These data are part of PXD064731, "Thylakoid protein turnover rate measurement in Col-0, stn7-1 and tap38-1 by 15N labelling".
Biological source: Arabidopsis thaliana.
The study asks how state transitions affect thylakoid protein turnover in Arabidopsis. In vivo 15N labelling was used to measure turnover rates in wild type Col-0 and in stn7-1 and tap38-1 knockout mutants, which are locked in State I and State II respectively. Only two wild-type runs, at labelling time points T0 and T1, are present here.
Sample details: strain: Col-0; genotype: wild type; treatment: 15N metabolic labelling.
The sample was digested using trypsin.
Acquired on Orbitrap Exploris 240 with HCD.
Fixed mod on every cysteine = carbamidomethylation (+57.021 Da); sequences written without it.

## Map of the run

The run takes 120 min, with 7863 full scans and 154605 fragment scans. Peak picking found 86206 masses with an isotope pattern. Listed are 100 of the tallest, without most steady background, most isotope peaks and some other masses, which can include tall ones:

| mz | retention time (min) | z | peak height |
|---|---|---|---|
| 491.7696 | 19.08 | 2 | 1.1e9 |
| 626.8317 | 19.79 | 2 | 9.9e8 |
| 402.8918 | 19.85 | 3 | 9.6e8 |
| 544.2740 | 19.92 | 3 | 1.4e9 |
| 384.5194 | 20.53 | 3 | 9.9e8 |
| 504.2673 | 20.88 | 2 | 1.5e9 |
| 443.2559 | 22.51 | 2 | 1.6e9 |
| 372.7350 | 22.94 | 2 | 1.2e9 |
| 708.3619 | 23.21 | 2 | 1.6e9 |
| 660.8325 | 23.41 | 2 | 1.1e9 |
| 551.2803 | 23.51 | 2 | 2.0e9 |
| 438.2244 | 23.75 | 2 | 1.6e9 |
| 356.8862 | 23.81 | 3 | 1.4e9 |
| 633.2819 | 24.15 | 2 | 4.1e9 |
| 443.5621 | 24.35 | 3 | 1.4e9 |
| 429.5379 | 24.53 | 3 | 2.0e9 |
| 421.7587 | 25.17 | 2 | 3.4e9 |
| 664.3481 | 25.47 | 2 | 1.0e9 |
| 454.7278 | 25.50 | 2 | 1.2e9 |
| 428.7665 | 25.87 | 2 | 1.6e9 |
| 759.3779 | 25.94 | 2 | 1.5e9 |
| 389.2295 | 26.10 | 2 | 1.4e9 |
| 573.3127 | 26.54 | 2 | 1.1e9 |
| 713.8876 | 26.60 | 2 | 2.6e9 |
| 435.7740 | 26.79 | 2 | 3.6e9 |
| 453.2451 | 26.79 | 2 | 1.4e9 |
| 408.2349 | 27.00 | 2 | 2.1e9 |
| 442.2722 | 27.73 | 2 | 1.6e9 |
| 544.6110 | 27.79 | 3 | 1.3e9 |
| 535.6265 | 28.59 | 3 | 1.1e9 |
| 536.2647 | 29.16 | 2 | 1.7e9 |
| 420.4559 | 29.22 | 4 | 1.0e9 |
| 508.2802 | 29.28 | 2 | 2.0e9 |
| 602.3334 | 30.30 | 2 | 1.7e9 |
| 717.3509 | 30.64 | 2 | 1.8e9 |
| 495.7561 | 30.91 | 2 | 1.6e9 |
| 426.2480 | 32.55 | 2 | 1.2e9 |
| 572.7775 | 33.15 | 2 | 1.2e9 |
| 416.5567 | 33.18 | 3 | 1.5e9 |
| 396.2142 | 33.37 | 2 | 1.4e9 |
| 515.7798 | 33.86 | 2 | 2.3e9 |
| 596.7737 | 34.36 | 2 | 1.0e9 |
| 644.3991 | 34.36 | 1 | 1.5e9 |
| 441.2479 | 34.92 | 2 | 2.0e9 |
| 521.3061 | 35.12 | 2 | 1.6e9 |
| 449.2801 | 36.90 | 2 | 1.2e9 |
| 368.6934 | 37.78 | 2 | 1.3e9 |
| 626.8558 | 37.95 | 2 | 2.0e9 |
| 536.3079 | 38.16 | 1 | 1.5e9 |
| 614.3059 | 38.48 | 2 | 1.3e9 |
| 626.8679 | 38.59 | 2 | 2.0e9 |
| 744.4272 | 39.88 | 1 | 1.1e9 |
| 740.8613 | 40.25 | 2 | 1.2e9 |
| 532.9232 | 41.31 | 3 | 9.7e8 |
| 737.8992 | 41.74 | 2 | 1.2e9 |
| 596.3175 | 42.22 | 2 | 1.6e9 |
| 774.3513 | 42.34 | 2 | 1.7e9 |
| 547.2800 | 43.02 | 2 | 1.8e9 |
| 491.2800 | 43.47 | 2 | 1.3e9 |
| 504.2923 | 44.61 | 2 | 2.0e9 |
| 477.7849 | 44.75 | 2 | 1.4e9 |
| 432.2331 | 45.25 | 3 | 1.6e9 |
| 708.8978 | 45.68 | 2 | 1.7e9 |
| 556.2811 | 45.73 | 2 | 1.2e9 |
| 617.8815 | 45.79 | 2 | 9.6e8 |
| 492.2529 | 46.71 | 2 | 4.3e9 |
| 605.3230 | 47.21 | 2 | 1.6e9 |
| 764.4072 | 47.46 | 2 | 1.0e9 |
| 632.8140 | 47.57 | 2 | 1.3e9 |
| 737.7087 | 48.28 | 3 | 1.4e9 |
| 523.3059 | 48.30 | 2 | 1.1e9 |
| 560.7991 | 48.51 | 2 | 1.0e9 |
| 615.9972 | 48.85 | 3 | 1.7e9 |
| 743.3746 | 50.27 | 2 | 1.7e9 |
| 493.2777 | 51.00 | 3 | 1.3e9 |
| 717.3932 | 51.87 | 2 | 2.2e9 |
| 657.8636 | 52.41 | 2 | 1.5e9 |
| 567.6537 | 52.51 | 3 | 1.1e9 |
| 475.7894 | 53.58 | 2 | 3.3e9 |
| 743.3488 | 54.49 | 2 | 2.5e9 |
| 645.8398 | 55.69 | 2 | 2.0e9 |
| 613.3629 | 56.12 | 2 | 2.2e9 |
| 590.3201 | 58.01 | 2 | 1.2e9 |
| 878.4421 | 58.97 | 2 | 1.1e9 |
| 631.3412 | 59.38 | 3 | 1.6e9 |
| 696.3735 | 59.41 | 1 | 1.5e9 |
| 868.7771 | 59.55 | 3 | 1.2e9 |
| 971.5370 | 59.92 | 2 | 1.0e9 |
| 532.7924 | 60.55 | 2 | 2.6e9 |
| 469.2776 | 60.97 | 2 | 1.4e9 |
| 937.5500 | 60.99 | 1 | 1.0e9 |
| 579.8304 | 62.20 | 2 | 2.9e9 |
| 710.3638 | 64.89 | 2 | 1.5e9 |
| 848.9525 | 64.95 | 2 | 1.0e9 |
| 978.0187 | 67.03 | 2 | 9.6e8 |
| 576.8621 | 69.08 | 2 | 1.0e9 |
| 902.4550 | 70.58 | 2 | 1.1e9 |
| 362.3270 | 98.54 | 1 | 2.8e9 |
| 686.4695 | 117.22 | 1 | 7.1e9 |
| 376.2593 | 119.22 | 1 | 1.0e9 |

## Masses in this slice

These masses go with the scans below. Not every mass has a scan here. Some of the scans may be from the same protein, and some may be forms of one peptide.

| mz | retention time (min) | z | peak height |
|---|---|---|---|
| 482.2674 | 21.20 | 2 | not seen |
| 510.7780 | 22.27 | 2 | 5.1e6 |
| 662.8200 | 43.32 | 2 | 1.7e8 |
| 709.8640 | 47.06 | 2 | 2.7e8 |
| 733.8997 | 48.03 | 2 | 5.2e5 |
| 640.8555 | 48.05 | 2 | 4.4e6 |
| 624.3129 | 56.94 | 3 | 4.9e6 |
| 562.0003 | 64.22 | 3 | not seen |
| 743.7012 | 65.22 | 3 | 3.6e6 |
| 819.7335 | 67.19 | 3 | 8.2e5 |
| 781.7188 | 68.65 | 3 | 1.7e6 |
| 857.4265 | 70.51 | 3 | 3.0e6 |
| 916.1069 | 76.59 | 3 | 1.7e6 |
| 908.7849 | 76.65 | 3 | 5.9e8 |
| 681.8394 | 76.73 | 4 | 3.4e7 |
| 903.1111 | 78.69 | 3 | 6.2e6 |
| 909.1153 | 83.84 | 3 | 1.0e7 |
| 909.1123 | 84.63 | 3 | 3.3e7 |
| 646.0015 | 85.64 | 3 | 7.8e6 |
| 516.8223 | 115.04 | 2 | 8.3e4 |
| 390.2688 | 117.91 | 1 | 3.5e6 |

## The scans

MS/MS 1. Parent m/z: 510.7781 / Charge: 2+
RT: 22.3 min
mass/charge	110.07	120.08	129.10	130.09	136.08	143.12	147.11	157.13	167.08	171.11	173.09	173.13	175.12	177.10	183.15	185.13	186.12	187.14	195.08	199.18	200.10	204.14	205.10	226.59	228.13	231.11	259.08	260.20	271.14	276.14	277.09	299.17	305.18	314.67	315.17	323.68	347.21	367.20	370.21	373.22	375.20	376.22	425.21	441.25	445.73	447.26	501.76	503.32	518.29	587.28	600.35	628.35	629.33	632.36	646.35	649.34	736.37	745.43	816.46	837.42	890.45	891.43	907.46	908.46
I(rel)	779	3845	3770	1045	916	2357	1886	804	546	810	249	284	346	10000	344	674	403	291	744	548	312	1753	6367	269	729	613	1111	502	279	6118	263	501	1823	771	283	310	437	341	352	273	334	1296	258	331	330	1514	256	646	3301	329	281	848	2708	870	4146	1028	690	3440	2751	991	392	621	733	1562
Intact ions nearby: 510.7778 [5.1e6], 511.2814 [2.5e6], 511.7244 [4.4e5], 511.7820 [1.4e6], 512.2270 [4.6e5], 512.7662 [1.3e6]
Top candidate: GFAVQAAATGK
Posterior probability: 0.99
Lower-ranked matches: nothing close
Peak assignments:
147.11 → y1+
204.14 → y2+
305.18 → y3+
376.22 → y4+
447.26 → y5+
518.29 → y6+
646.35 → y7+
323.68 → y7++
745.43 → y8+
373.22 → y8++
816.46 → y9+
205.10 → b2+
276.14 → b3+
375.20 → b4+
129.10 → y1-H2O+
130.09 → y1-NH3+
186.12 → y2-H2O+
628.35 → y7-H2O+
629.33 → y7-NH3+
314.67 → y7-H2O++
315.17 → y7-NH3++
177.10 → a2+
347.21 → a4+
143.12 → AV-CO internal
171.11 → AV internal
173.09 → AT internal
200.10 → QA internal
228.13 → VQ internal
271.14 → QAA internal
299.17 → AVQ internal
370.21 → AVQA internal
120.08 → Imm-F

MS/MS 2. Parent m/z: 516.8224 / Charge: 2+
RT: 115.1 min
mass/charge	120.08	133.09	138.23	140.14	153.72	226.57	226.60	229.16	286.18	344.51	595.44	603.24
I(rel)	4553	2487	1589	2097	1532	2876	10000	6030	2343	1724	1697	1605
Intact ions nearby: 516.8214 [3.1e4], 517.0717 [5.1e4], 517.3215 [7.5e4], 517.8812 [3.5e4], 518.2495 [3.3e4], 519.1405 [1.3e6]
Top candidate: no confident match

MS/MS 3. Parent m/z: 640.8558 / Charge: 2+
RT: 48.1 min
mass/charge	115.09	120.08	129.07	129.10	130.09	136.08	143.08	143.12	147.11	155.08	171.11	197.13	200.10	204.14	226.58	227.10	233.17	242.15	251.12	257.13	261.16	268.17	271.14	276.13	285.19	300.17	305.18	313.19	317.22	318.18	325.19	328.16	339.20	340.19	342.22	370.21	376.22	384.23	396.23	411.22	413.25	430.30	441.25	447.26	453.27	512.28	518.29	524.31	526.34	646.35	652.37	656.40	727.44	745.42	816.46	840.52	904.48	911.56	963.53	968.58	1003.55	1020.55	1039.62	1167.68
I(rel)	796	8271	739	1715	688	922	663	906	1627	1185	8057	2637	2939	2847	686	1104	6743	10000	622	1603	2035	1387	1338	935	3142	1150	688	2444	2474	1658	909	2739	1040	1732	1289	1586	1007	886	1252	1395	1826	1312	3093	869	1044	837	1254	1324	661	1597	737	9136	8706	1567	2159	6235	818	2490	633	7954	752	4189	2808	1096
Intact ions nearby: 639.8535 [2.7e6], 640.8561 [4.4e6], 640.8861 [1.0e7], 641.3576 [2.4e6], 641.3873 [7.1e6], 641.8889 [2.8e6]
Compared with scan 1, the neutral mass is about 260.16 Da heavier. Recurring here: scan 1's y2+, y3+, y4+, y5+, y6+, y7+, y8+ and y9+.
Top candidate: FLGFAVQAAATGK
Posterior probability: 0.99
Lower-ranked matches: nothing close
Peak assignments:
147.11 → y1+
204.14 → y2+
305.18 → y3+
376.22 → y4+
447.26 → y5+
518.29 → y6+
646.35 → y7+
745.42 → y8+
816.46 → y9+
963.53 → y10+
1020.55 → y11+
261.16 → b2+
318.18 → b3+
129.10 → y1-H2O+
130.09 → y1-NH3+
300.17 → b3-H2O+
233.17 → a2+
271.14 → QAA internal
276.13 → GFA internal
370.21 → AVQA internal
120.08 → Imm-F

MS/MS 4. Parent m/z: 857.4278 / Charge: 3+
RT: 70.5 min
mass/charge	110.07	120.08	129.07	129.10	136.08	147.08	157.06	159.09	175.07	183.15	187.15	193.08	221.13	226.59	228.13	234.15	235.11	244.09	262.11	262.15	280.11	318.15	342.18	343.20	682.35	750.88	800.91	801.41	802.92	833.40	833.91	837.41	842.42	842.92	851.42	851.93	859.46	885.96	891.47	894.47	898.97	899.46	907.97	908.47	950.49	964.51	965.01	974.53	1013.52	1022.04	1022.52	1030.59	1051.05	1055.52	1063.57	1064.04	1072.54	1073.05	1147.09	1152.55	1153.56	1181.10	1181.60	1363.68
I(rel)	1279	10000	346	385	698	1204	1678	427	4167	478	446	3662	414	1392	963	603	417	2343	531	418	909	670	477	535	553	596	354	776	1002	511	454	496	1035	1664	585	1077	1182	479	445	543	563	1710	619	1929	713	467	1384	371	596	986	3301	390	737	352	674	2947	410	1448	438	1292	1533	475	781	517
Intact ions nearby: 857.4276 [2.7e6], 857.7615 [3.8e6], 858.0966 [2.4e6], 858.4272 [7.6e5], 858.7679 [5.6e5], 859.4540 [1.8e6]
Top candidate: LNNWATHLSDPLHTTIIDTFSSS
Posterior probability: 0.99
Lower-ranked matches: nothing close
Peak assignments:
193.08 → y2+
280.11 → y3+
228.13 → b2+
342.18 → b3+
837.41 → b7+
950.49 → b8+
1152.55 → b10+
800.91 → b14++
851.42 → b15++
907.97 → b16++
964.51 → b17++
1022.04 → b18++
1072.54 → b19++
175.07 → y2-H2O+
262.11 → y3-H2O+
842.42 → b15-H2O++
842.92 → b15-NH3++
898.97 → b16-H2O++
899.46 → b16-NH3++
1013.52 → b18-NH3++
1064.04 → b19-NH3++
1181.10 → b21-NH3++
235.11 → FS internal
110.07 → Imm-H
120.08 → Imm-F
159.09 → Imm-W
851.93 → b15++ iso1
1153.56 → b10+ iso1
1181.60 → b21-NH3++ iso1

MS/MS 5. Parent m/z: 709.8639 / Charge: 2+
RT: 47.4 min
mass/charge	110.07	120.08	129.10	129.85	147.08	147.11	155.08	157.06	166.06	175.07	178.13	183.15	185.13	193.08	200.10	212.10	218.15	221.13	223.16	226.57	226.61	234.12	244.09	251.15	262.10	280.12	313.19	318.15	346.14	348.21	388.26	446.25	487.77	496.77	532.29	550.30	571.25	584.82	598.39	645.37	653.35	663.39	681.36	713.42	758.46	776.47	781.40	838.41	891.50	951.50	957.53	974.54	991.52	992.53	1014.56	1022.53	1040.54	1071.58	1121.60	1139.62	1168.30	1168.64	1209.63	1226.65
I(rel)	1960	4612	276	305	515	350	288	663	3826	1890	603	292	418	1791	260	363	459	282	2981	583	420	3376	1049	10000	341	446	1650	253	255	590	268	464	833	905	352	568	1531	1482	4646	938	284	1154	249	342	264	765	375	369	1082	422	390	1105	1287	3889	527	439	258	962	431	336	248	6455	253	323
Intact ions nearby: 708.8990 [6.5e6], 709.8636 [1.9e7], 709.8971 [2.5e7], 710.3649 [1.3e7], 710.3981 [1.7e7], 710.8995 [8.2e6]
Relative to scan 4, the neutral mass is about 1151.55 Da lighter. The peaks in common include scan 4's y2+ and y3+. Shifted by that mass, divided by the ion's charge: scan 4's b18++ to 446.25 (b8++ here).
Top candidate: PLHTTIIDTFSSS
Posterior probability: 0.99
Lower-ranked matches: nothing close
Peak assignments:
193.08 → y2+
280.12 → y3+
348.21 → b3+
550.30 → b5+
663.39 → b6+
776.47 → b7+
891.50 → b8+
446.25 → b8++
1139.62 → b10+
1226.65 → b11+
175.07 → y2-H2O+
262.10 → y3-H2O+
532.29 → b5-H2O+
645.37 → b6-H2O+
758.46 → b7-H2O+
974.54 → b9-H2O+
487.77 → b9-H2O++
1121.60 → b10-H2O+
183.15 → a2+
110.07 → Imm-H
120.08 → Imm-F

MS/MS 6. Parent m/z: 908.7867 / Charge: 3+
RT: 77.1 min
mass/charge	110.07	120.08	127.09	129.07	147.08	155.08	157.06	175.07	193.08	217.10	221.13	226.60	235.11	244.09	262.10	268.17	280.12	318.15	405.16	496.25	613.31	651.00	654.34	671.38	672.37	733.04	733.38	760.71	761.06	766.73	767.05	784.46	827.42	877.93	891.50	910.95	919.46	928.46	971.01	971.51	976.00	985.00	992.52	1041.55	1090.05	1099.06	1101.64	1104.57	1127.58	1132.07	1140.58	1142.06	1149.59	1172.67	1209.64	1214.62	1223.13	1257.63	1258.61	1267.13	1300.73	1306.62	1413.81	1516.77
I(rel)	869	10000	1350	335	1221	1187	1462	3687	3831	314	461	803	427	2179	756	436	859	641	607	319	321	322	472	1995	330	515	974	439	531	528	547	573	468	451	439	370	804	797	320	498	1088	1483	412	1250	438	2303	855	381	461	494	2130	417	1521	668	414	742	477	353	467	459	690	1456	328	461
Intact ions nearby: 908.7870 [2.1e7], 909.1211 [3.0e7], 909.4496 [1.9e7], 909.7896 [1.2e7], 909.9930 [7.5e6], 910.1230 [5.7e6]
Compared with scan 4, the neutral mass is about 154.08 Da heavier. The peaks in common include scan 4's y2+ and y3+. Moved by the same mass, divided by the ion's charge: scan 4's b3+ to 496.25 (b5+ here), b8+ to 1104.57 (b10+ here), b10+ to 1306.62 (b12+ here), b14++ to 877.93 (b16++ here), b15++ to 928.46 (b17++ here).
Top candidate: GPLNNWATHLSDPLHTTIIDTFSSS
Posterior probability: 0.99
Lower-ranked matches: nothing close
Peak assignments:
193.08 → y2+
280.12 → y3+
155.08 → b2+
268.17 → b3+
496.25 → b5+
1104.57 → b10+
1306.62 → b12+
1516.77 → b14+
827.42 → b15++
877.93 → b16++
928.46 → b17++
985.00 → b18++
1041.55 → b19++
1099.06 → b20++
1149.59 → b21++
1223.13 → b22++
175.07 → y2-H2O+
262.10 → y3-H2O+
919.46 → b17-H2O++
976.00 → b18-H2O++
1090.05 → b20-H2O++
1140.58 → b21-H2O++
1214.62 → b22-NH3++
1257.63 → b23-H2O++
127.09 → a2+
217.10 → FS-H2O internal
235.11 → FS internal
110.07 → Imm-H
120.08 → Imm-F

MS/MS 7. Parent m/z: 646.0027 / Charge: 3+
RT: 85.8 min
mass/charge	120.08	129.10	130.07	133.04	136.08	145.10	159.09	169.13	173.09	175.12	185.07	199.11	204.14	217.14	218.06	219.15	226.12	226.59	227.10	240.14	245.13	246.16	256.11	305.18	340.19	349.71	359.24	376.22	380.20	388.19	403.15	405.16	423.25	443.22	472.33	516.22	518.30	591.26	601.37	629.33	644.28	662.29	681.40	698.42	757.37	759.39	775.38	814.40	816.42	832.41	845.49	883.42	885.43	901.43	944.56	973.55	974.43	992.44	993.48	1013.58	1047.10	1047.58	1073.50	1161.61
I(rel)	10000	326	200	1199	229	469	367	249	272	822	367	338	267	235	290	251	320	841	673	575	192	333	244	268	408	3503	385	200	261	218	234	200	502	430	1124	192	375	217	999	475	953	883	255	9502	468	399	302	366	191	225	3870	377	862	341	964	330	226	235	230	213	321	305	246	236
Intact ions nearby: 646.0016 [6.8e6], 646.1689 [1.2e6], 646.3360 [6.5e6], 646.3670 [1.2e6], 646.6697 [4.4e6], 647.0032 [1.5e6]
Top candidate: unidentified

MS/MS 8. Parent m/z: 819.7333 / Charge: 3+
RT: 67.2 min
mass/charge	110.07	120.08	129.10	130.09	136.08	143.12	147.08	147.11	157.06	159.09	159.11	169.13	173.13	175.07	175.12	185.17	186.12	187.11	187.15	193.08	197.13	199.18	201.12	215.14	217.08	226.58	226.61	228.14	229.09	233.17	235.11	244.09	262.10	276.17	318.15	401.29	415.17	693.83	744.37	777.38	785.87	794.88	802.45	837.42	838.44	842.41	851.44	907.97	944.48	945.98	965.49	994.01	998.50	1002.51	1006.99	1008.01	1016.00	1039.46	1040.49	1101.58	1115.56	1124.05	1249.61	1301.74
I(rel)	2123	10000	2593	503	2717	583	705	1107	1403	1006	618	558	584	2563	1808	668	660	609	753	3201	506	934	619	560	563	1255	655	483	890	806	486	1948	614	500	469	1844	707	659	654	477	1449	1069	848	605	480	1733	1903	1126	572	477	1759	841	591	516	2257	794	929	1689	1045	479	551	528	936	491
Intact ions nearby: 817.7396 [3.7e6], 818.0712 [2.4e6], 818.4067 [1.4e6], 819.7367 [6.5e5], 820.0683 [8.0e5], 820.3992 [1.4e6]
Against scan 4, this peptide measures about 113.08 Da lighter. Recurring here: that scan's y2+. Shifted by that mass, divided by the ion's charge: scan 4's b3+ to 229.09 (b2+ here), b10+ to 1039.46 (b9+ here), b14++ to 744.37 (b13++ here), b15++ to 794.88 (b14++ here), b16++ to 851.44 (b15++ here).
Top candidate: NNWATHLSDPLHTTIIDTFSSS
Posterior probability: 0.99
Lower-ranked matches: nothing close
Peak assignments:
193.08 → y2+
229.09 → b2+
415.17 → b3+
1039.46 → b9+
1249.61 → b11+
693.83 → b12++
744.37 → b13++
794.88 → b14++
851.44 → b15++
907.97 → b16++
965.49 → b17++
1016.00 → b18++
175.07 → y2-H2O+
262.10 → y3-H2O+
785.87 → b14-H2O++
842.41 → b15-H2O++
1006.99 → b18-H2O++
1124.05 → b20-H2O++
173.13 → LS-CO internal
187.15 → TI-CO internal
197.13 → TI-H2O internal
201.12 → LS internal
215.14 → TI internal
217.08 → DT internal
235.11 → FS internal
110.07 → Imm-H
120.08 → Imm-F
159.09 → Imm-W

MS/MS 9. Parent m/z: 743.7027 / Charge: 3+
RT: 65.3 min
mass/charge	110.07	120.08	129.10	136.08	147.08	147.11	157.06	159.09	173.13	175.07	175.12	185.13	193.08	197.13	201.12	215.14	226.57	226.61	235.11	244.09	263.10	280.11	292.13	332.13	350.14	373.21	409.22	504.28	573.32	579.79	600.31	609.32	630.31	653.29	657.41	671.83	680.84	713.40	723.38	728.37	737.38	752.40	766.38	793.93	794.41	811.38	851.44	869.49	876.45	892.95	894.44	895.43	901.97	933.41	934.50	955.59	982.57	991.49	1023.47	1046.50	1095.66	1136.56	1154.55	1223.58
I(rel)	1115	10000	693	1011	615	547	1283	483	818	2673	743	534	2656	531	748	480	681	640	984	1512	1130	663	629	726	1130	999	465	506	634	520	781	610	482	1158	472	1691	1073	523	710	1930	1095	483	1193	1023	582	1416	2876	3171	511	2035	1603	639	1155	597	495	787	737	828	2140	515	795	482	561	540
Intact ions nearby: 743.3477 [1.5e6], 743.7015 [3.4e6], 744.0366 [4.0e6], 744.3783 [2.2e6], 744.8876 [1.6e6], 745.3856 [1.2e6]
Relative to scan 8, this peptide measures about 228.09 Da lighter. Recurring here: scan 8's y2+. Moved by the same mass, divided by the ion's charge: scan 8's b9+ to 811.38 (b7+ here), b12++ to 579.79 (b10++ here), b13++ to 630.31 (b11++ here), b14++ to 680.84 (b12++ here), b15++ to 737.38 (b13++ here).
Top candidate: WATHLSDPLHTTIIDTFSSS
Posterior probability: 0.99
Lower-ranked matches: nothing close
Peak assignments:
193.08 → y2+
280.11 → y3+
609.32 → b5+
811.38 → b7+
579.79 → b10++
630.31 → b11++
680.84 → b12++
737.38 → b13++
793.93 → b14++
851.44 → b15++
901.97 → b16++
175.07 → y2-H2O+
671.83 → b12-H2O++
728.37 → b13-H2O++
892.95 → b16-H2O++
173.13 → LS-CO internal
197.13 → TI-H2O internal
201.12 → LS internal
215.14 → TI internal
235.11 → FS internal
110.07 → Imm-H
120.08 → Imm-F
159.09 → Imm-W

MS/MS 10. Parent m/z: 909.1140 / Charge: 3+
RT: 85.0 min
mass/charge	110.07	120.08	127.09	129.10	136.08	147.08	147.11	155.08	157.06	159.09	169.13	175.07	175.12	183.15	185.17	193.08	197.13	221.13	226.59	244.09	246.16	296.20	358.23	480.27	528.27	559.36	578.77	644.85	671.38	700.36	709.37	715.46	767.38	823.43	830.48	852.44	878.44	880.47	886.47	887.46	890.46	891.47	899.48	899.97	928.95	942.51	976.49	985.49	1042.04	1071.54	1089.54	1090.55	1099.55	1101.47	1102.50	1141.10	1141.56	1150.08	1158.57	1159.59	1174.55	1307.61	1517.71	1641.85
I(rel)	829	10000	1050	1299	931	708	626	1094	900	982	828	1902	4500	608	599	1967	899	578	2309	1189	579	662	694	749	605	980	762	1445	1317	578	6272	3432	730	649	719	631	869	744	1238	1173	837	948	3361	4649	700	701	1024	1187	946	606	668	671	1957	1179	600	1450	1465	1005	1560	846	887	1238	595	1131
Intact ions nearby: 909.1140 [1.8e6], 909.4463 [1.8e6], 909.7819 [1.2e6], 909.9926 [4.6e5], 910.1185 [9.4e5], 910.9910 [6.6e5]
Top candidate: GPLNN[+0.9840]WATHLSDPLHTTIIDTFSSS
Posterior probability: 0.45
Lower-ranked matches: GPLN[+0.9840]NWATHLSDPLHTTIIDTFSSS (confidence 0.45)
Peak assignments for the first candidate:
193.08 → y2+
1071.54 → y10+
767.38 → y14++
155.08 → b2+
1307.61 → b12+
1517.71 → b14+
878.44 → b16++
928.95 → b17++
985.49 → b18++
1042.04 → b19++
1099.55 → b20++
1150.08 → b21++
175.07 → y2-H2O+
1174.55 → b11-H2O+
976.49 → b18-H2O++
1090.55 → b20-H2O++
1141.56 → b21-NH3++
127.09 → a2+
110.07 → Imm-H
120.08 → Imm-F
159.09 → Imm-W

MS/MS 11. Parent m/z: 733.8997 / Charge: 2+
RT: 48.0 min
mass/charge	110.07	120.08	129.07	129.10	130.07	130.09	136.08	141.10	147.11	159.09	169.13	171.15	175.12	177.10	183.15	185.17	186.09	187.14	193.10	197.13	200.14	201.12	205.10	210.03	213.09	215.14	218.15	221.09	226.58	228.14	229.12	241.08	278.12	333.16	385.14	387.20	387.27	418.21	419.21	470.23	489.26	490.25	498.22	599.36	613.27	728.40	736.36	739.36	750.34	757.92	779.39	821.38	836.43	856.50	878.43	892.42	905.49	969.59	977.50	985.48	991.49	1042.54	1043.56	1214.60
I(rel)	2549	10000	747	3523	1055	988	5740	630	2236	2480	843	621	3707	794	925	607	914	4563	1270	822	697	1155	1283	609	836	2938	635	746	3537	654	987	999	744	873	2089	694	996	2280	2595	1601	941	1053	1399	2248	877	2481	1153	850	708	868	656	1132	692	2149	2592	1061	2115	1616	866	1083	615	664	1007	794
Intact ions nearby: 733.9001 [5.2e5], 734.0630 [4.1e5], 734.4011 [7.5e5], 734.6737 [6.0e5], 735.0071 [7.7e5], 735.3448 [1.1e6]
Top candidate: [-17.0265]-QSADILKEPDVIR
Posterior probability: 0.99
Lower-ranked matches: nothing close
Peak assignments:
175.12 → y1+
387.27 → y3+
599.36 → y5+
728.40 → y6+
856.50 → y7+
969.59 → y8+
385.14 → b4+
498.22 → b5+
470.23 → a5+

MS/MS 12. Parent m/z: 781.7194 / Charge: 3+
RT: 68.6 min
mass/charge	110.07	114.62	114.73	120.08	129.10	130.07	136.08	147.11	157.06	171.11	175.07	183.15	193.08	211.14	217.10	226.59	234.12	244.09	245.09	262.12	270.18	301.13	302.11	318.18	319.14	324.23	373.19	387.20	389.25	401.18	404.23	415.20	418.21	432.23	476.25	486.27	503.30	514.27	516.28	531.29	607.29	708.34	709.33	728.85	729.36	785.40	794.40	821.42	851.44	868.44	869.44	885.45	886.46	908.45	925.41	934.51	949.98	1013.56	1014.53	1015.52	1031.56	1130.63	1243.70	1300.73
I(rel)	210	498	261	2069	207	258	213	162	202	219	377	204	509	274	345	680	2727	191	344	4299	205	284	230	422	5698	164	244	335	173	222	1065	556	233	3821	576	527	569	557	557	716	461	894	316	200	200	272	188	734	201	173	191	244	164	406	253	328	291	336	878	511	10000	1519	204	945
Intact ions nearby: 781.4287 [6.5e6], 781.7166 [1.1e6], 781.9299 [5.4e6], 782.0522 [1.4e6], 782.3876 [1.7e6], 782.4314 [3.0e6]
Relative to scan 8, this peptide measures about 114.04 Da lighter. The peaks in common include that scan's y2+. Shifted by that mass, divided by the ion's charge: scan 8's b3+ to 301.13 (b2+ here), b9+ to 925.41 (b8+ here), b15++ to 794.40 (b14++ here), b17++ to 908.45 (b16++ here).
Top candidate: NWATHLSDPLHTTIIDTFSSS
Posterior probability: 0.55
Lower-ranked matches: nothing close
Peak assignments:
193.08 → y2+
301.13 → b2+
925.41 → b8+
794.40 → b14++
908.45 → b16++
175.07 → y2-H2O+
728.85 → b13-H2O++
785.40 → b14-H2O++
949.98 → b17-H2O++
110.07 → Imm-H
120.08 → Imm-F
729.36 → b13-H2O++ iso1

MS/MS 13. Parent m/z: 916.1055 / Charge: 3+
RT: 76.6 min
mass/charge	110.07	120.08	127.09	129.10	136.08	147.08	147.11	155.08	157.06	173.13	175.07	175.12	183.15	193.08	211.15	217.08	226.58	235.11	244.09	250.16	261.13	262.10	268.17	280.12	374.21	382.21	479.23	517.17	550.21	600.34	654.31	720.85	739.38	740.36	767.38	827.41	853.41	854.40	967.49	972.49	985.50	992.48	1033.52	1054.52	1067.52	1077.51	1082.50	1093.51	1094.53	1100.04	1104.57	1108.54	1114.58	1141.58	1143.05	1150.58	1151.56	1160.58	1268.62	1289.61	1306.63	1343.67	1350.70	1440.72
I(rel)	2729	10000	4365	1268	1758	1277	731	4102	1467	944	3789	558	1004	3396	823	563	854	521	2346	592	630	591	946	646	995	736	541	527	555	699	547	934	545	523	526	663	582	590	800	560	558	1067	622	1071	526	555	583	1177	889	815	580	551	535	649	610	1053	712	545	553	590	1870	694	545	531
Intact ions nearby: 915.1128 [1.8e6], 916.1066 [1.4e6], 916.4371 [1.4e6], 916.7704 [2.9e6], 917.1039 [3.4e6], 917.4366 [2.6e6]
Top candidate: GPLNNWATHLSDPLHTTIIDTFSSS with a sodium ion in place of a proton (+21.982 Da); the site is not settled
Posterior probability: 0.40
Lower-ranked matches: nothing close
Peak assignments:
193.08 → y2+
280.12 → y3+
1093.51 → y10+
1440.72 → y13+
720.85 → y13++
155.08 → b2+
268.17 → b3+
382.21 → b4+
1104.57 → b10+
1306.63 → b12+
827.41 → b15++
1160.58 → b21++
175.07 → y2-H2O+
262.10 → y3-H2O+
250.16 → b3-H2O+
479.23 → b5-NH3+
1289.61 → b12-NH3+
1151.56 → b21-H2O++
1268.62 → b23-H2O++
127.09 → a2+
183.15 → PL-CO internal
211.15 → PL internal
235.11 → FS internal
110.07 → Imm-H
120.08 → Imm-F

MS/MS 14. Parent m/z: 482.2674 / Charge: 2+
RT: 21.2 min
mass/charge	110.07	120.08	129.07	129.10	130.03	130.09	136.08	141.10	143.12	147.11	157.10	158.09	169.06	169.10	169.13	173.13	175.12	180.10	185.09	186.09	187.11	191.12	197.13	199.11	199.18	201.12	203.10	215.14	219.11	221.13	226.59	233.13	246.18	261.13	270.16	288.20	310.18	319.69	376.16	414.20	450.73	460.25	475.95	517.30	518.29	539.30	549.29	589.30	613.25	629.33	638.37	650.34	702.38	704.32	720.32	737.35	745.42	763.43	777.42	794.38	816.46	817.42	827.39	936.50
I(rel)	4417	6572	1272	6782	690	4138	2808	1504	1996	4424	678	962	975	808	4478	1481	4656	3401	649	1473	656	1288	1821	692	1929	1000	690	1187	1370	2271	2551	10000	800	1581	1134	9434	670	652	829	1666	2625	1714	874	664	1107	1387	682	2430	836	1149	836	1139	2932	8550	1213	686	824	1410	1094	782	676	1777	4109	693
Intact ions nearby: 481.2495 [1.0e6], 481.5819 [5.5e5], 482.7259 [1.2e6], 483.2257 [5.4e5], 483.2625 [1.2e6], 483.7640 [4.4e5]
Against scan 1, the neutral mass is about 57.02 Da lighter. Shared peaks include scan 1's y1+, y6+, y8+ and y9+. Shifted by that mass: scan 1's b3+ to 219.11 (b2+ here).
Top candidate: FAVQAAATGK
Posterior probability: 0.60
Lower-ranked matches: nothing close
Peak assignments:
147.11 → y1+
518.29 → y6+
745.42 → y8+
816.46 → y9+
219.11 → b2+
817.42 → b9+
129.10 → y1-H2O+
130.09 → y1-NH3+
187.11 → y2-NH3+
629.33 → y7-NH3+
191.12 → a2+
120.08 → Imm-F

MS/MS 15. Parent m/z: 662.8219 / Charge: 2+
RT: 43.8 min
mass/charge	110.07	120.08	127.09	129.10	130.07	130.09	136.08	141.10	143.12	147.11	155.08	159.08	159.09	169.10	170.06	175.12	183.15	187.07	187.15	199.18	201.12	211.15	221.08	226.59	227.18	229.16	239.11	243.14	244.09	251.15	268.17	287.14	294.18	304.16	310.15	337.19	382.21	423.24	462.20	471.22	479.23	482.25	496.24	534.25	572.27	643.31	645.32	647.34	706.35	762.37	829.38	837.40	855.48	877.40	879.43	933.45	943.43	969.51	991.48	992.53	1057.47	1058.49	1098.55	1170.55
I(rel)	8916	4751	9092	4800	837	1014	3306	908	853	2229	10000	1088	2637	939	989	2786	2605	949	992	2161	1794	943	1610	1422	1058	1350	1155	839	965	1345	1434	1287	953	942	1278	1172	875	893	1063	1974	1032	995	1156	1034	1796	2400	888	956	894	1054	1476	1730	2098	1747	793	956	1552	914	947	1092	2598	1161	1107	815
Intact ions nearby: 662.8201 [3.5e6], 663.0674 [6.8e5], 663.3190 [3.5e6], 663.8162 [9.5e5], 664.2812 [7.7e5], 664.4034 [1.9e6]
Top candidate: GPLNNWATHLSD
Posterior probability: 0.99
Lower-ranked matches: nothing close
Peak assignments:
221.08 → y2+
471.22 → y4+
572.27 → y5+
643.31 → y6+
829.38 → y7+
943.43 → y8+
1057.47 → y9+
1170.55 → y10+
155.08 → b2+
268.17 → b3+
382.21 → b4+
991.48 → b9+
496.24 → b9++
479.23 → b5-NH3+
837.40 → b8-NH3+
127.09 → a2+
183.15 → PL-CO internal
201.12 → LS internal
211.15 → PL internal
239.11 → TH internal
251.15 → HL internal
310.15 → ATH internal
423.24 → ATHL internal
110.07 → Imm-H
159.09 → Imm-W

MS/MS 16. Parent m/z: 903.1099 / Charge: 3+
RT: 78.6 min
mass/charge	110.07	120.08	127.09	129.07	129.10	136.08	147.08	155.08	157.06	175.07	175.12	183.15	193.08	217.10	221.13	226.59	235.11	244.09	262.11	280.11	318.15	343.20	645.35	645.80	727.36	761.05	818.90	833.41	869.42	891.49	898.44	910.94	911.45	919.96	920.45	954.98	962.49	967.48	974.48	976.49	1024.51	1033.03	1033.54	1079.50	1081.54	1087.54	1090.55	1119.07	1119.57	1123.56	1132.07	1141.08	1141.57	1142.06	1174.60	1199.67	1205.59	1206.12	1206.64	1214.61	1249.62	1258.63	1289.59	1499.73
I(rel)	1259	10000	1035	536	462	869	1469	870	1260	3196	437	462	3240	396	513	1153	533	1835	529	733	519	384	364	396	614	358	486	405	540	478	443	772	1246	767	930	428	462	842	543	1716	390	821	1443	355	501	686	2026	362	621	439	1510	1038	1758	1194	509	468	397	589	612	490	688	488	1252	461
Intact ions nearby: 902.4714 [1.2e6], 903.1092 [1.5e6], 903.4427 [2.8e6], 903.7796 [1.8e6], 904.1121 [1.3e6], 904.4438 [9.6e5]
Top candidate: GPLN[-17.0265]NWATHLSDPLHTTIIDTFSSS
Posterior probability: 0.35
Lower-ranked matches: GPLNN[-17.0265]WATHLSDPLHTTIIDTFSSS (confidence 0.35)
Peak assignments for the first candidate:
193.08 → y2+
280.11 → y3+
869.42 → y8+
155.08 → b2+
1087.54 → b10+
1289.59 → b12+
1499.73 → b14+
818.90 → b15++
919.96 → b17++
976.49 → b18++
1033.03 → b19++
1090.55 → b20++
1141.08 → b21++
1214.61 → b22++
175.07 → y2-H2O+
262.11 → y3-H2O+
910.94 → b17-H2O++
911.45 → b17-NH3++
967.48 → b18-H2O++
1024.51 → b19-NH3++
1081.54 → b20-H2O++
1132.07 → b21-H2O++
1205.59 → b22-H2O++
1249.62 → b23-NH3++
127.09 → a2+
217.10 → FS-H2O internal
235.11 → FS internal
110.07 → Imm-H
120.08 → Imm-F
1033.54 → b19++ iso1
1141.57 → b21++ iso1

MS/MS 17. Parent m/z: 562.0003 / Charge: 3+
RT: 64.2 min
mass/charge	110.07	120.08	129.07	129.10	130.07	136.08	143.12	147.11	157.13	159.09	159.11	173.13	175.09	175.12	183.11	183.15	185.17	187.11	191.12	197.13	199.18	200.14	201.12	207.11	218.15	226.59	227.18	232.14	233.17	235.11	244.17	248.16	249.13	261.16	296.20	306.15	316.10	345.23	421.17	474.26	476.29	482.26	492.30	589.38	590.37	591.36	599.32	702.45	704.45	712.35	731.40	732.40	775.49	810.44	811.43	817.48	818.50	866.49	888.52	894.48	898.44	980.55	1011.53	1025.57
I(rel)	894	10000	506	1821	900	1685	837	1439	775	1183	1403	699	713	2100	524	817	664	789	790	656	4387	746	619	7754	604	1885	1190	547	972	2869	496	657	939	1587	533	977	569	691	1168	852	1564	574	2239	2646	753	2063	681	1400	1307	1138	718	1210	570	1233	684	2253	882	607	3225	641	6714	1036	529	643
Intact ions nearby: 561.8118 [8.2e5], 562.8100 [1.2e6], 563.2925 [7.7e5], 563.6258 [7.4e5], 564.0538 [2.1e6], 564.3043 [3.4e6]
Top candidate: KLEQPVDVALVFIGR
Posterior probability: 0.99
Lower-ranked matches: nothing close
Peak assignments:
175.12 → y1+
232.14 → y2+
345.23 → y3+
492.30 → y4+
591.36 → y5+
704.45 → y6+
775.49 → y7+
810.44 → b7+
980.55 → b9+
482.26 → b4-NH3+
120.08 → Imm-F
Further peaks fit a co-eluting peptide: SFADIITSIR [z=2] - b2+ 235.11, b3+ 306.15, b4+ 421.17, y4+ 476.29, y6+ 702.45, y7+ 817.48, y8+ 888.52

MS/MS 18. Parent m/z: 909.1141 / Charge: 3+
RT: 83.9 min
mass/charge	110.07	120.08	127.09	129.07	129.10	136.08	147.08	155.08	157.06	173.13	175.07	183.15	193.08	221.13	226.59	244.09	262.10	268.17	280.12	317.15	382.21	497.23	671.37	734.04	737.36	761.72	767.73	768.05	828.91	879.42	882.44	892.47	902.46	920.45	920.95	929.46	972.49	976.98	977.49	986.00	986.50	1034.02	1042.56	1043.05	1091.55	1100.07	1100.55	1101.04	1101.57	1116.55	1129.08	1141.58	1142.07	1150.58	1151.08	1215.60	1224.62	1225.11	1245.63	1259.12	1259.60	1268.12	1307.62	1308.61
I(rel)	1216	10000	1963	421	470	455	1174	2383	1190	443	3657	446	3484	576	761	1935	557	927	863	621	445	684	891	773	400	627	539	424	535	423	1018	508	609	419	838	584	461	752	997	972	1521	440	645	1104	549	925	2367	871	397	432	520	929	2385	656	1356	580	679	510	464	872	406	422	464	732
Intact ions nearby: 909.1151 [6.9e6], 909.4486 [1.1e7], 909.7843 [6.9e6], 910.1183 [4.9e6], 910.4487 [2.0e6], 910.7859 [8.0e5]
Against scan 6, this peptide measures about 0.98 Da heavier. Shared peaks include that scan's b2+, b3+, y2+ and y3+. Shifted by that mass: that scan's b5+ to 497.23, b12+ to 1307.62.
Top candidate: GPLNN[+0.9840]WATHLSDPLHTTIIDTFSSS
Posterior probability: 0.75
Lower-ranked matches: GPLN[+0.9840]NWATHLSDPLHTTIIDTFSSS (confidence 0.10)
Peak assignments for the first candidate:
193.08 → y2+
280.12 → y3+
986.50 → y18++
155.08 → b2+
268.17 → b3+
382.21 → b4+
497.23 → b5+
1307.62 → b12+
175.07 → y2-H2O+
262.10 → y3-H2O+
977.49 → y18-H2O++
920.45 → b17-NH3++
976.98 → b18-NH3++
127.09 → a2+
110.07 → Imm-H
120.08 → Imm-F
920.95 → b17-NH3++ iso1

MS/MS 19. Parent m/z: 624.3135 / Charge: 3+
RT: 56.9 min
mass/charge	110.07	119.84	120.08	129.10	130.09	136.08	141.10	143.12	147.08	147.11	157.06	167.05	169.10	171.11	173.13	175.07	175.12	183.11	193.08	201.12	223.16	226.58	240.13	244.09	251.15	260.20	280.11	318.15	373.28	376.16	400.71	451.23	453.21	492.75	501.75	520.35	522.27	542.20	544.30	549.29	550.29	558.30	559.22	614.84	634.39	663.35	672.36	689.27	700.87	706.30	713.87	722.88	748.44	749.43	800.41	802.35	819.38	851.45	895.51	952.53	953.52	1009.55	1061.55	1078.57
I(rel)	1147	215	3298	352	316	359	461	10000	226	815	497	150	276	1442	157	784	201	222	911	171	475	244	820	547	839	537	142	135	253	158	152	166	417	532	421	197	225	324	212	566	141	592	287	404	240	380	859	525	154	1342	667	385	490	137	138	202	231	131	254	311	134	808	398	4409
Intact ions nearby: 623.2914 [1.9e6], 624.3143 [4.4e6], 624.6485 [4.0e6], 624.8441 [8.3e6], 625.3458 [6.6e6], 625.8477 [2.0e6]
Against scan 9, the neutral mass is about 358.17 Da lighter. Recurring here: scan 9's y2+ and y3+. Shifted by that mass, divided by the ion's charge: that scan's b5+ to 251.15 (b2+ here), b7+ to 453.21 (b4+ here), b10++ to 400.71 (b7++ here), b11++ to 451.23 (b8++ here), b12++ to 501.75 (b9++ here).
Top candidate: HLSDPLHTTIIDTFSSS
Posterior probability: 0.99
Lower-ranked matches: nothing close
Peak assignments:
193.08 → y2+
280.11 → y3+
251.15 → b2+
453.21 → b4+
663.35 → b6+
800.41 → b7+
400.71 → b7++
451.23 → b8++
501.75 → b9++
558.30 → b10++
614.84 → b11++
672.36 → b12++
722.88 → b13++
175.07 → y2-H2O+
492.75 → b9-H2O++
549.29 → b10-H2O++
713.87 → b13-H2O++
223.16 → a2+
110.07 → Imm-H
120.08 → Imm-F

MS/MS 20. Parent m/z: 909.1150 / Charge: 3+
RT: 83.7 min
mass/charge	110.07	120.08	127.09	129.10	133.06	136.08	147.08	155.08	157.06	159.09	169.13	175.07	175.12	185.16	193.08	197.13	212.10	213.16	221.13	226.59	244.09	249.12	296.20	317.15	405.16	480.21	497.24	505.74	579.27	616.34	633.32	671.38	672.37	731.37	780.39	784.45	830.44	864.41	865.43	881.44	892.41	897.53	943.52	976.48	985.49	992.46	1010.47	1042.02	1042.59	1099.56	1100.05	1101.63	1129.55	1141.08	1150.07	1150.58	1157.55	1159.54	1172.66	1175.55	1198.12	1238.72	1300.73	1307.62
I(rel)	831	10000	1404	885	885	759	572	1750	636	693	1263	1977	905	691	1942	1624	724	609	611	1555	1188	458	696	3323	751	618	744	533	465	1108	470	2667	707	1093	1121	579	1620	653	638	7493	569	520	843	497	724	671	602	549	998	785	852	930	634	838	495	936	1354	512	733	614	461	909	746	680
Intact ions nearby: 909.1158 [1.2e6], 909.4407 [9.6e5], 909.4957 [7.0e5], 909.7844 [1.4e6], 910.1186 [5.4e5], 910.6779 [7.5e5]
Compared with scan 6, the neutral mass is about 0.98 Da heavier. The peaks in common include scan 6's b2+ and y2+. Moved by the same mass, divided by the ion's charge: that scan's b5+ to 497.24, b12+ to 1307.62, b18++ to 985.49, b19++ to 1042.02, b20++ to 1099.56.
Top candidate: GPLNN[+0.9840]WATHLSDPLHTTIIDTFSSS
Posterior probability: 0.50
Lower-ranked matches: GPLN[+0.9840]NWATHLSDPLHTTIIDTFSSS (confidence 0.35)
Peak assignments for the first candidate:
193.08 → y2+
155.08 → b2+
497.24 → b5+
992.46 → b9+
1307.62 → b12+
985.49 → b18++
1042.02 → b19++
1099.56 → b20++
1150.07 → b21++
175.07 → y2-H2O+
480.21 → b5-NH3+
1175.55 → b11-NH3+
976.48 → b18-H2O++
1141.08 → b21-H2O++
127.09 → a2+
110.07 → Imm-H
120.08 → Imm-F
159.09 → Imm-W
1150.58 → b21++ iso1

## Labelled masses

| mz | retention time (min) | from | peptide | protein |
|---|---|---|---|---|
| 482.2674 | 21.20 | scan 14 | FAVQAAATGK (uncertain) | LHCB4.1 (or a close relative), if the peptide is right |
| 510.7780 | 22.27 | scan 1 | GFAVQAAATGK | LHCB4.1 (or a close relative) |
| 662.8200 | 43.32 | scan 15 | GPLNNWATHLSD | LHCB4.1 (or a close relative) |
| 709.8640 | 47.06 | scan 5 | PLHTTIIDTFSSS | LHCB4.1 (or a close relative) |
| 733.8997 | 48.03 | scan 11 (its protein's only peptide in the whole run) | [-17.0265]-QSADILKEPDVIR | XPO1B (rests on one peptide) |
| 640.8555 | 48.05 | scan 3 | FLGFAVQAAATGK | LHCB4.1 (or a close relative) |
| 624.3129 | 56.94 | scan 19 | HLSDPLHTTIIDTFSSS | LHCB4.1 (or a close relative) |
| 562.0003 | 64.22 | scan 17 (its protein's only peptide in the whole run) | KLEQPVDVALVFIGR | hypothetical protein (A0A7G2ELC1) (rests on one peptide) |
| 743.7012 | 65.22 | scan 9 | WATHLSDPLHTTIIDTFSSS | LHCB4.1 (or a close relative) |
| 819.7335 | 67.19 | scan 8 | NNWATHLSDPLHTTIIDTFSSS | LHCB4.1 (or a close relative) |
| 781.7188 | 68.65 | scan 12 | NWATHLSDPLHTTIIDTFSSS (uncertain) | LHCB4.1 (or a close relative), if the peptide is right |
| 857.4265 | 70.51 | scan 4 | LNNWATHLSDPLHTTIIDTFSSS | LHCB4.1 (or a close relative) |
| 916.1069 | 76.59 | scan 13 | GPLNNWATHLSDPLHTTIIDTFSSS, carrying a sodium ion in place of a proton (+21.982 Da) at an undetermined site (only a guess) | LHCB4.1 (or a close relative), if the peptide is right |
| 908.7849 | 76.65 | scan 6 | GPLNNWATHLSDPLHTTIIDTFSSS | LHCB4.1 (or a close relative) |
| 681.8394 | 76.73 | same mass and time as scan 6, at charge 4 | GPLNNWATHLSDPLHTTIIDTFSSS | LHCB4.1 (or a close relative) |
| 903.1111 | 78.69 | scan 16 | GPLN[-17.0265]NWATHLSDPLHTTIIDTFSSS (only a guess) | LHCB4.1 (or a close relative), if the peptide is right |
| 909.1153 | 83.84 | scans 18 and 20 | GPLNN[+0.9840]WATHLSDPLHTTIIDTFSSS (site uncertain) | LHCB4.1 (or a close relative) |
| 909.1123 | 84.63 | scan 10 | GPLNN[+0.9840]WATHLSDPLHTTIIDTFSSS (site uncertain) | LHCB4.1 (or a close relative) |
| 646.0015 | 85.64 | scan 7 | unlabelled | - |
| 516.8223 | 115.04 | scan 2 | unlabelled | - |
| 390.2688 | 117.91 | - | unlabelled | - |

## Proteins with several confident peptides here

- Scans 1, 3, 4, 5, 6, 8, 9, 10, 15, 18, 19 and 20: 9 peptides of Chlorophyll a-b binding protein CP29.1, chloroplastic (LHCB4.1, Q07473). These scans cover residues 253-290 of its 290 residues. Each could also come from a close relative. Scans 12, 13, 14 and 16 may belong here too.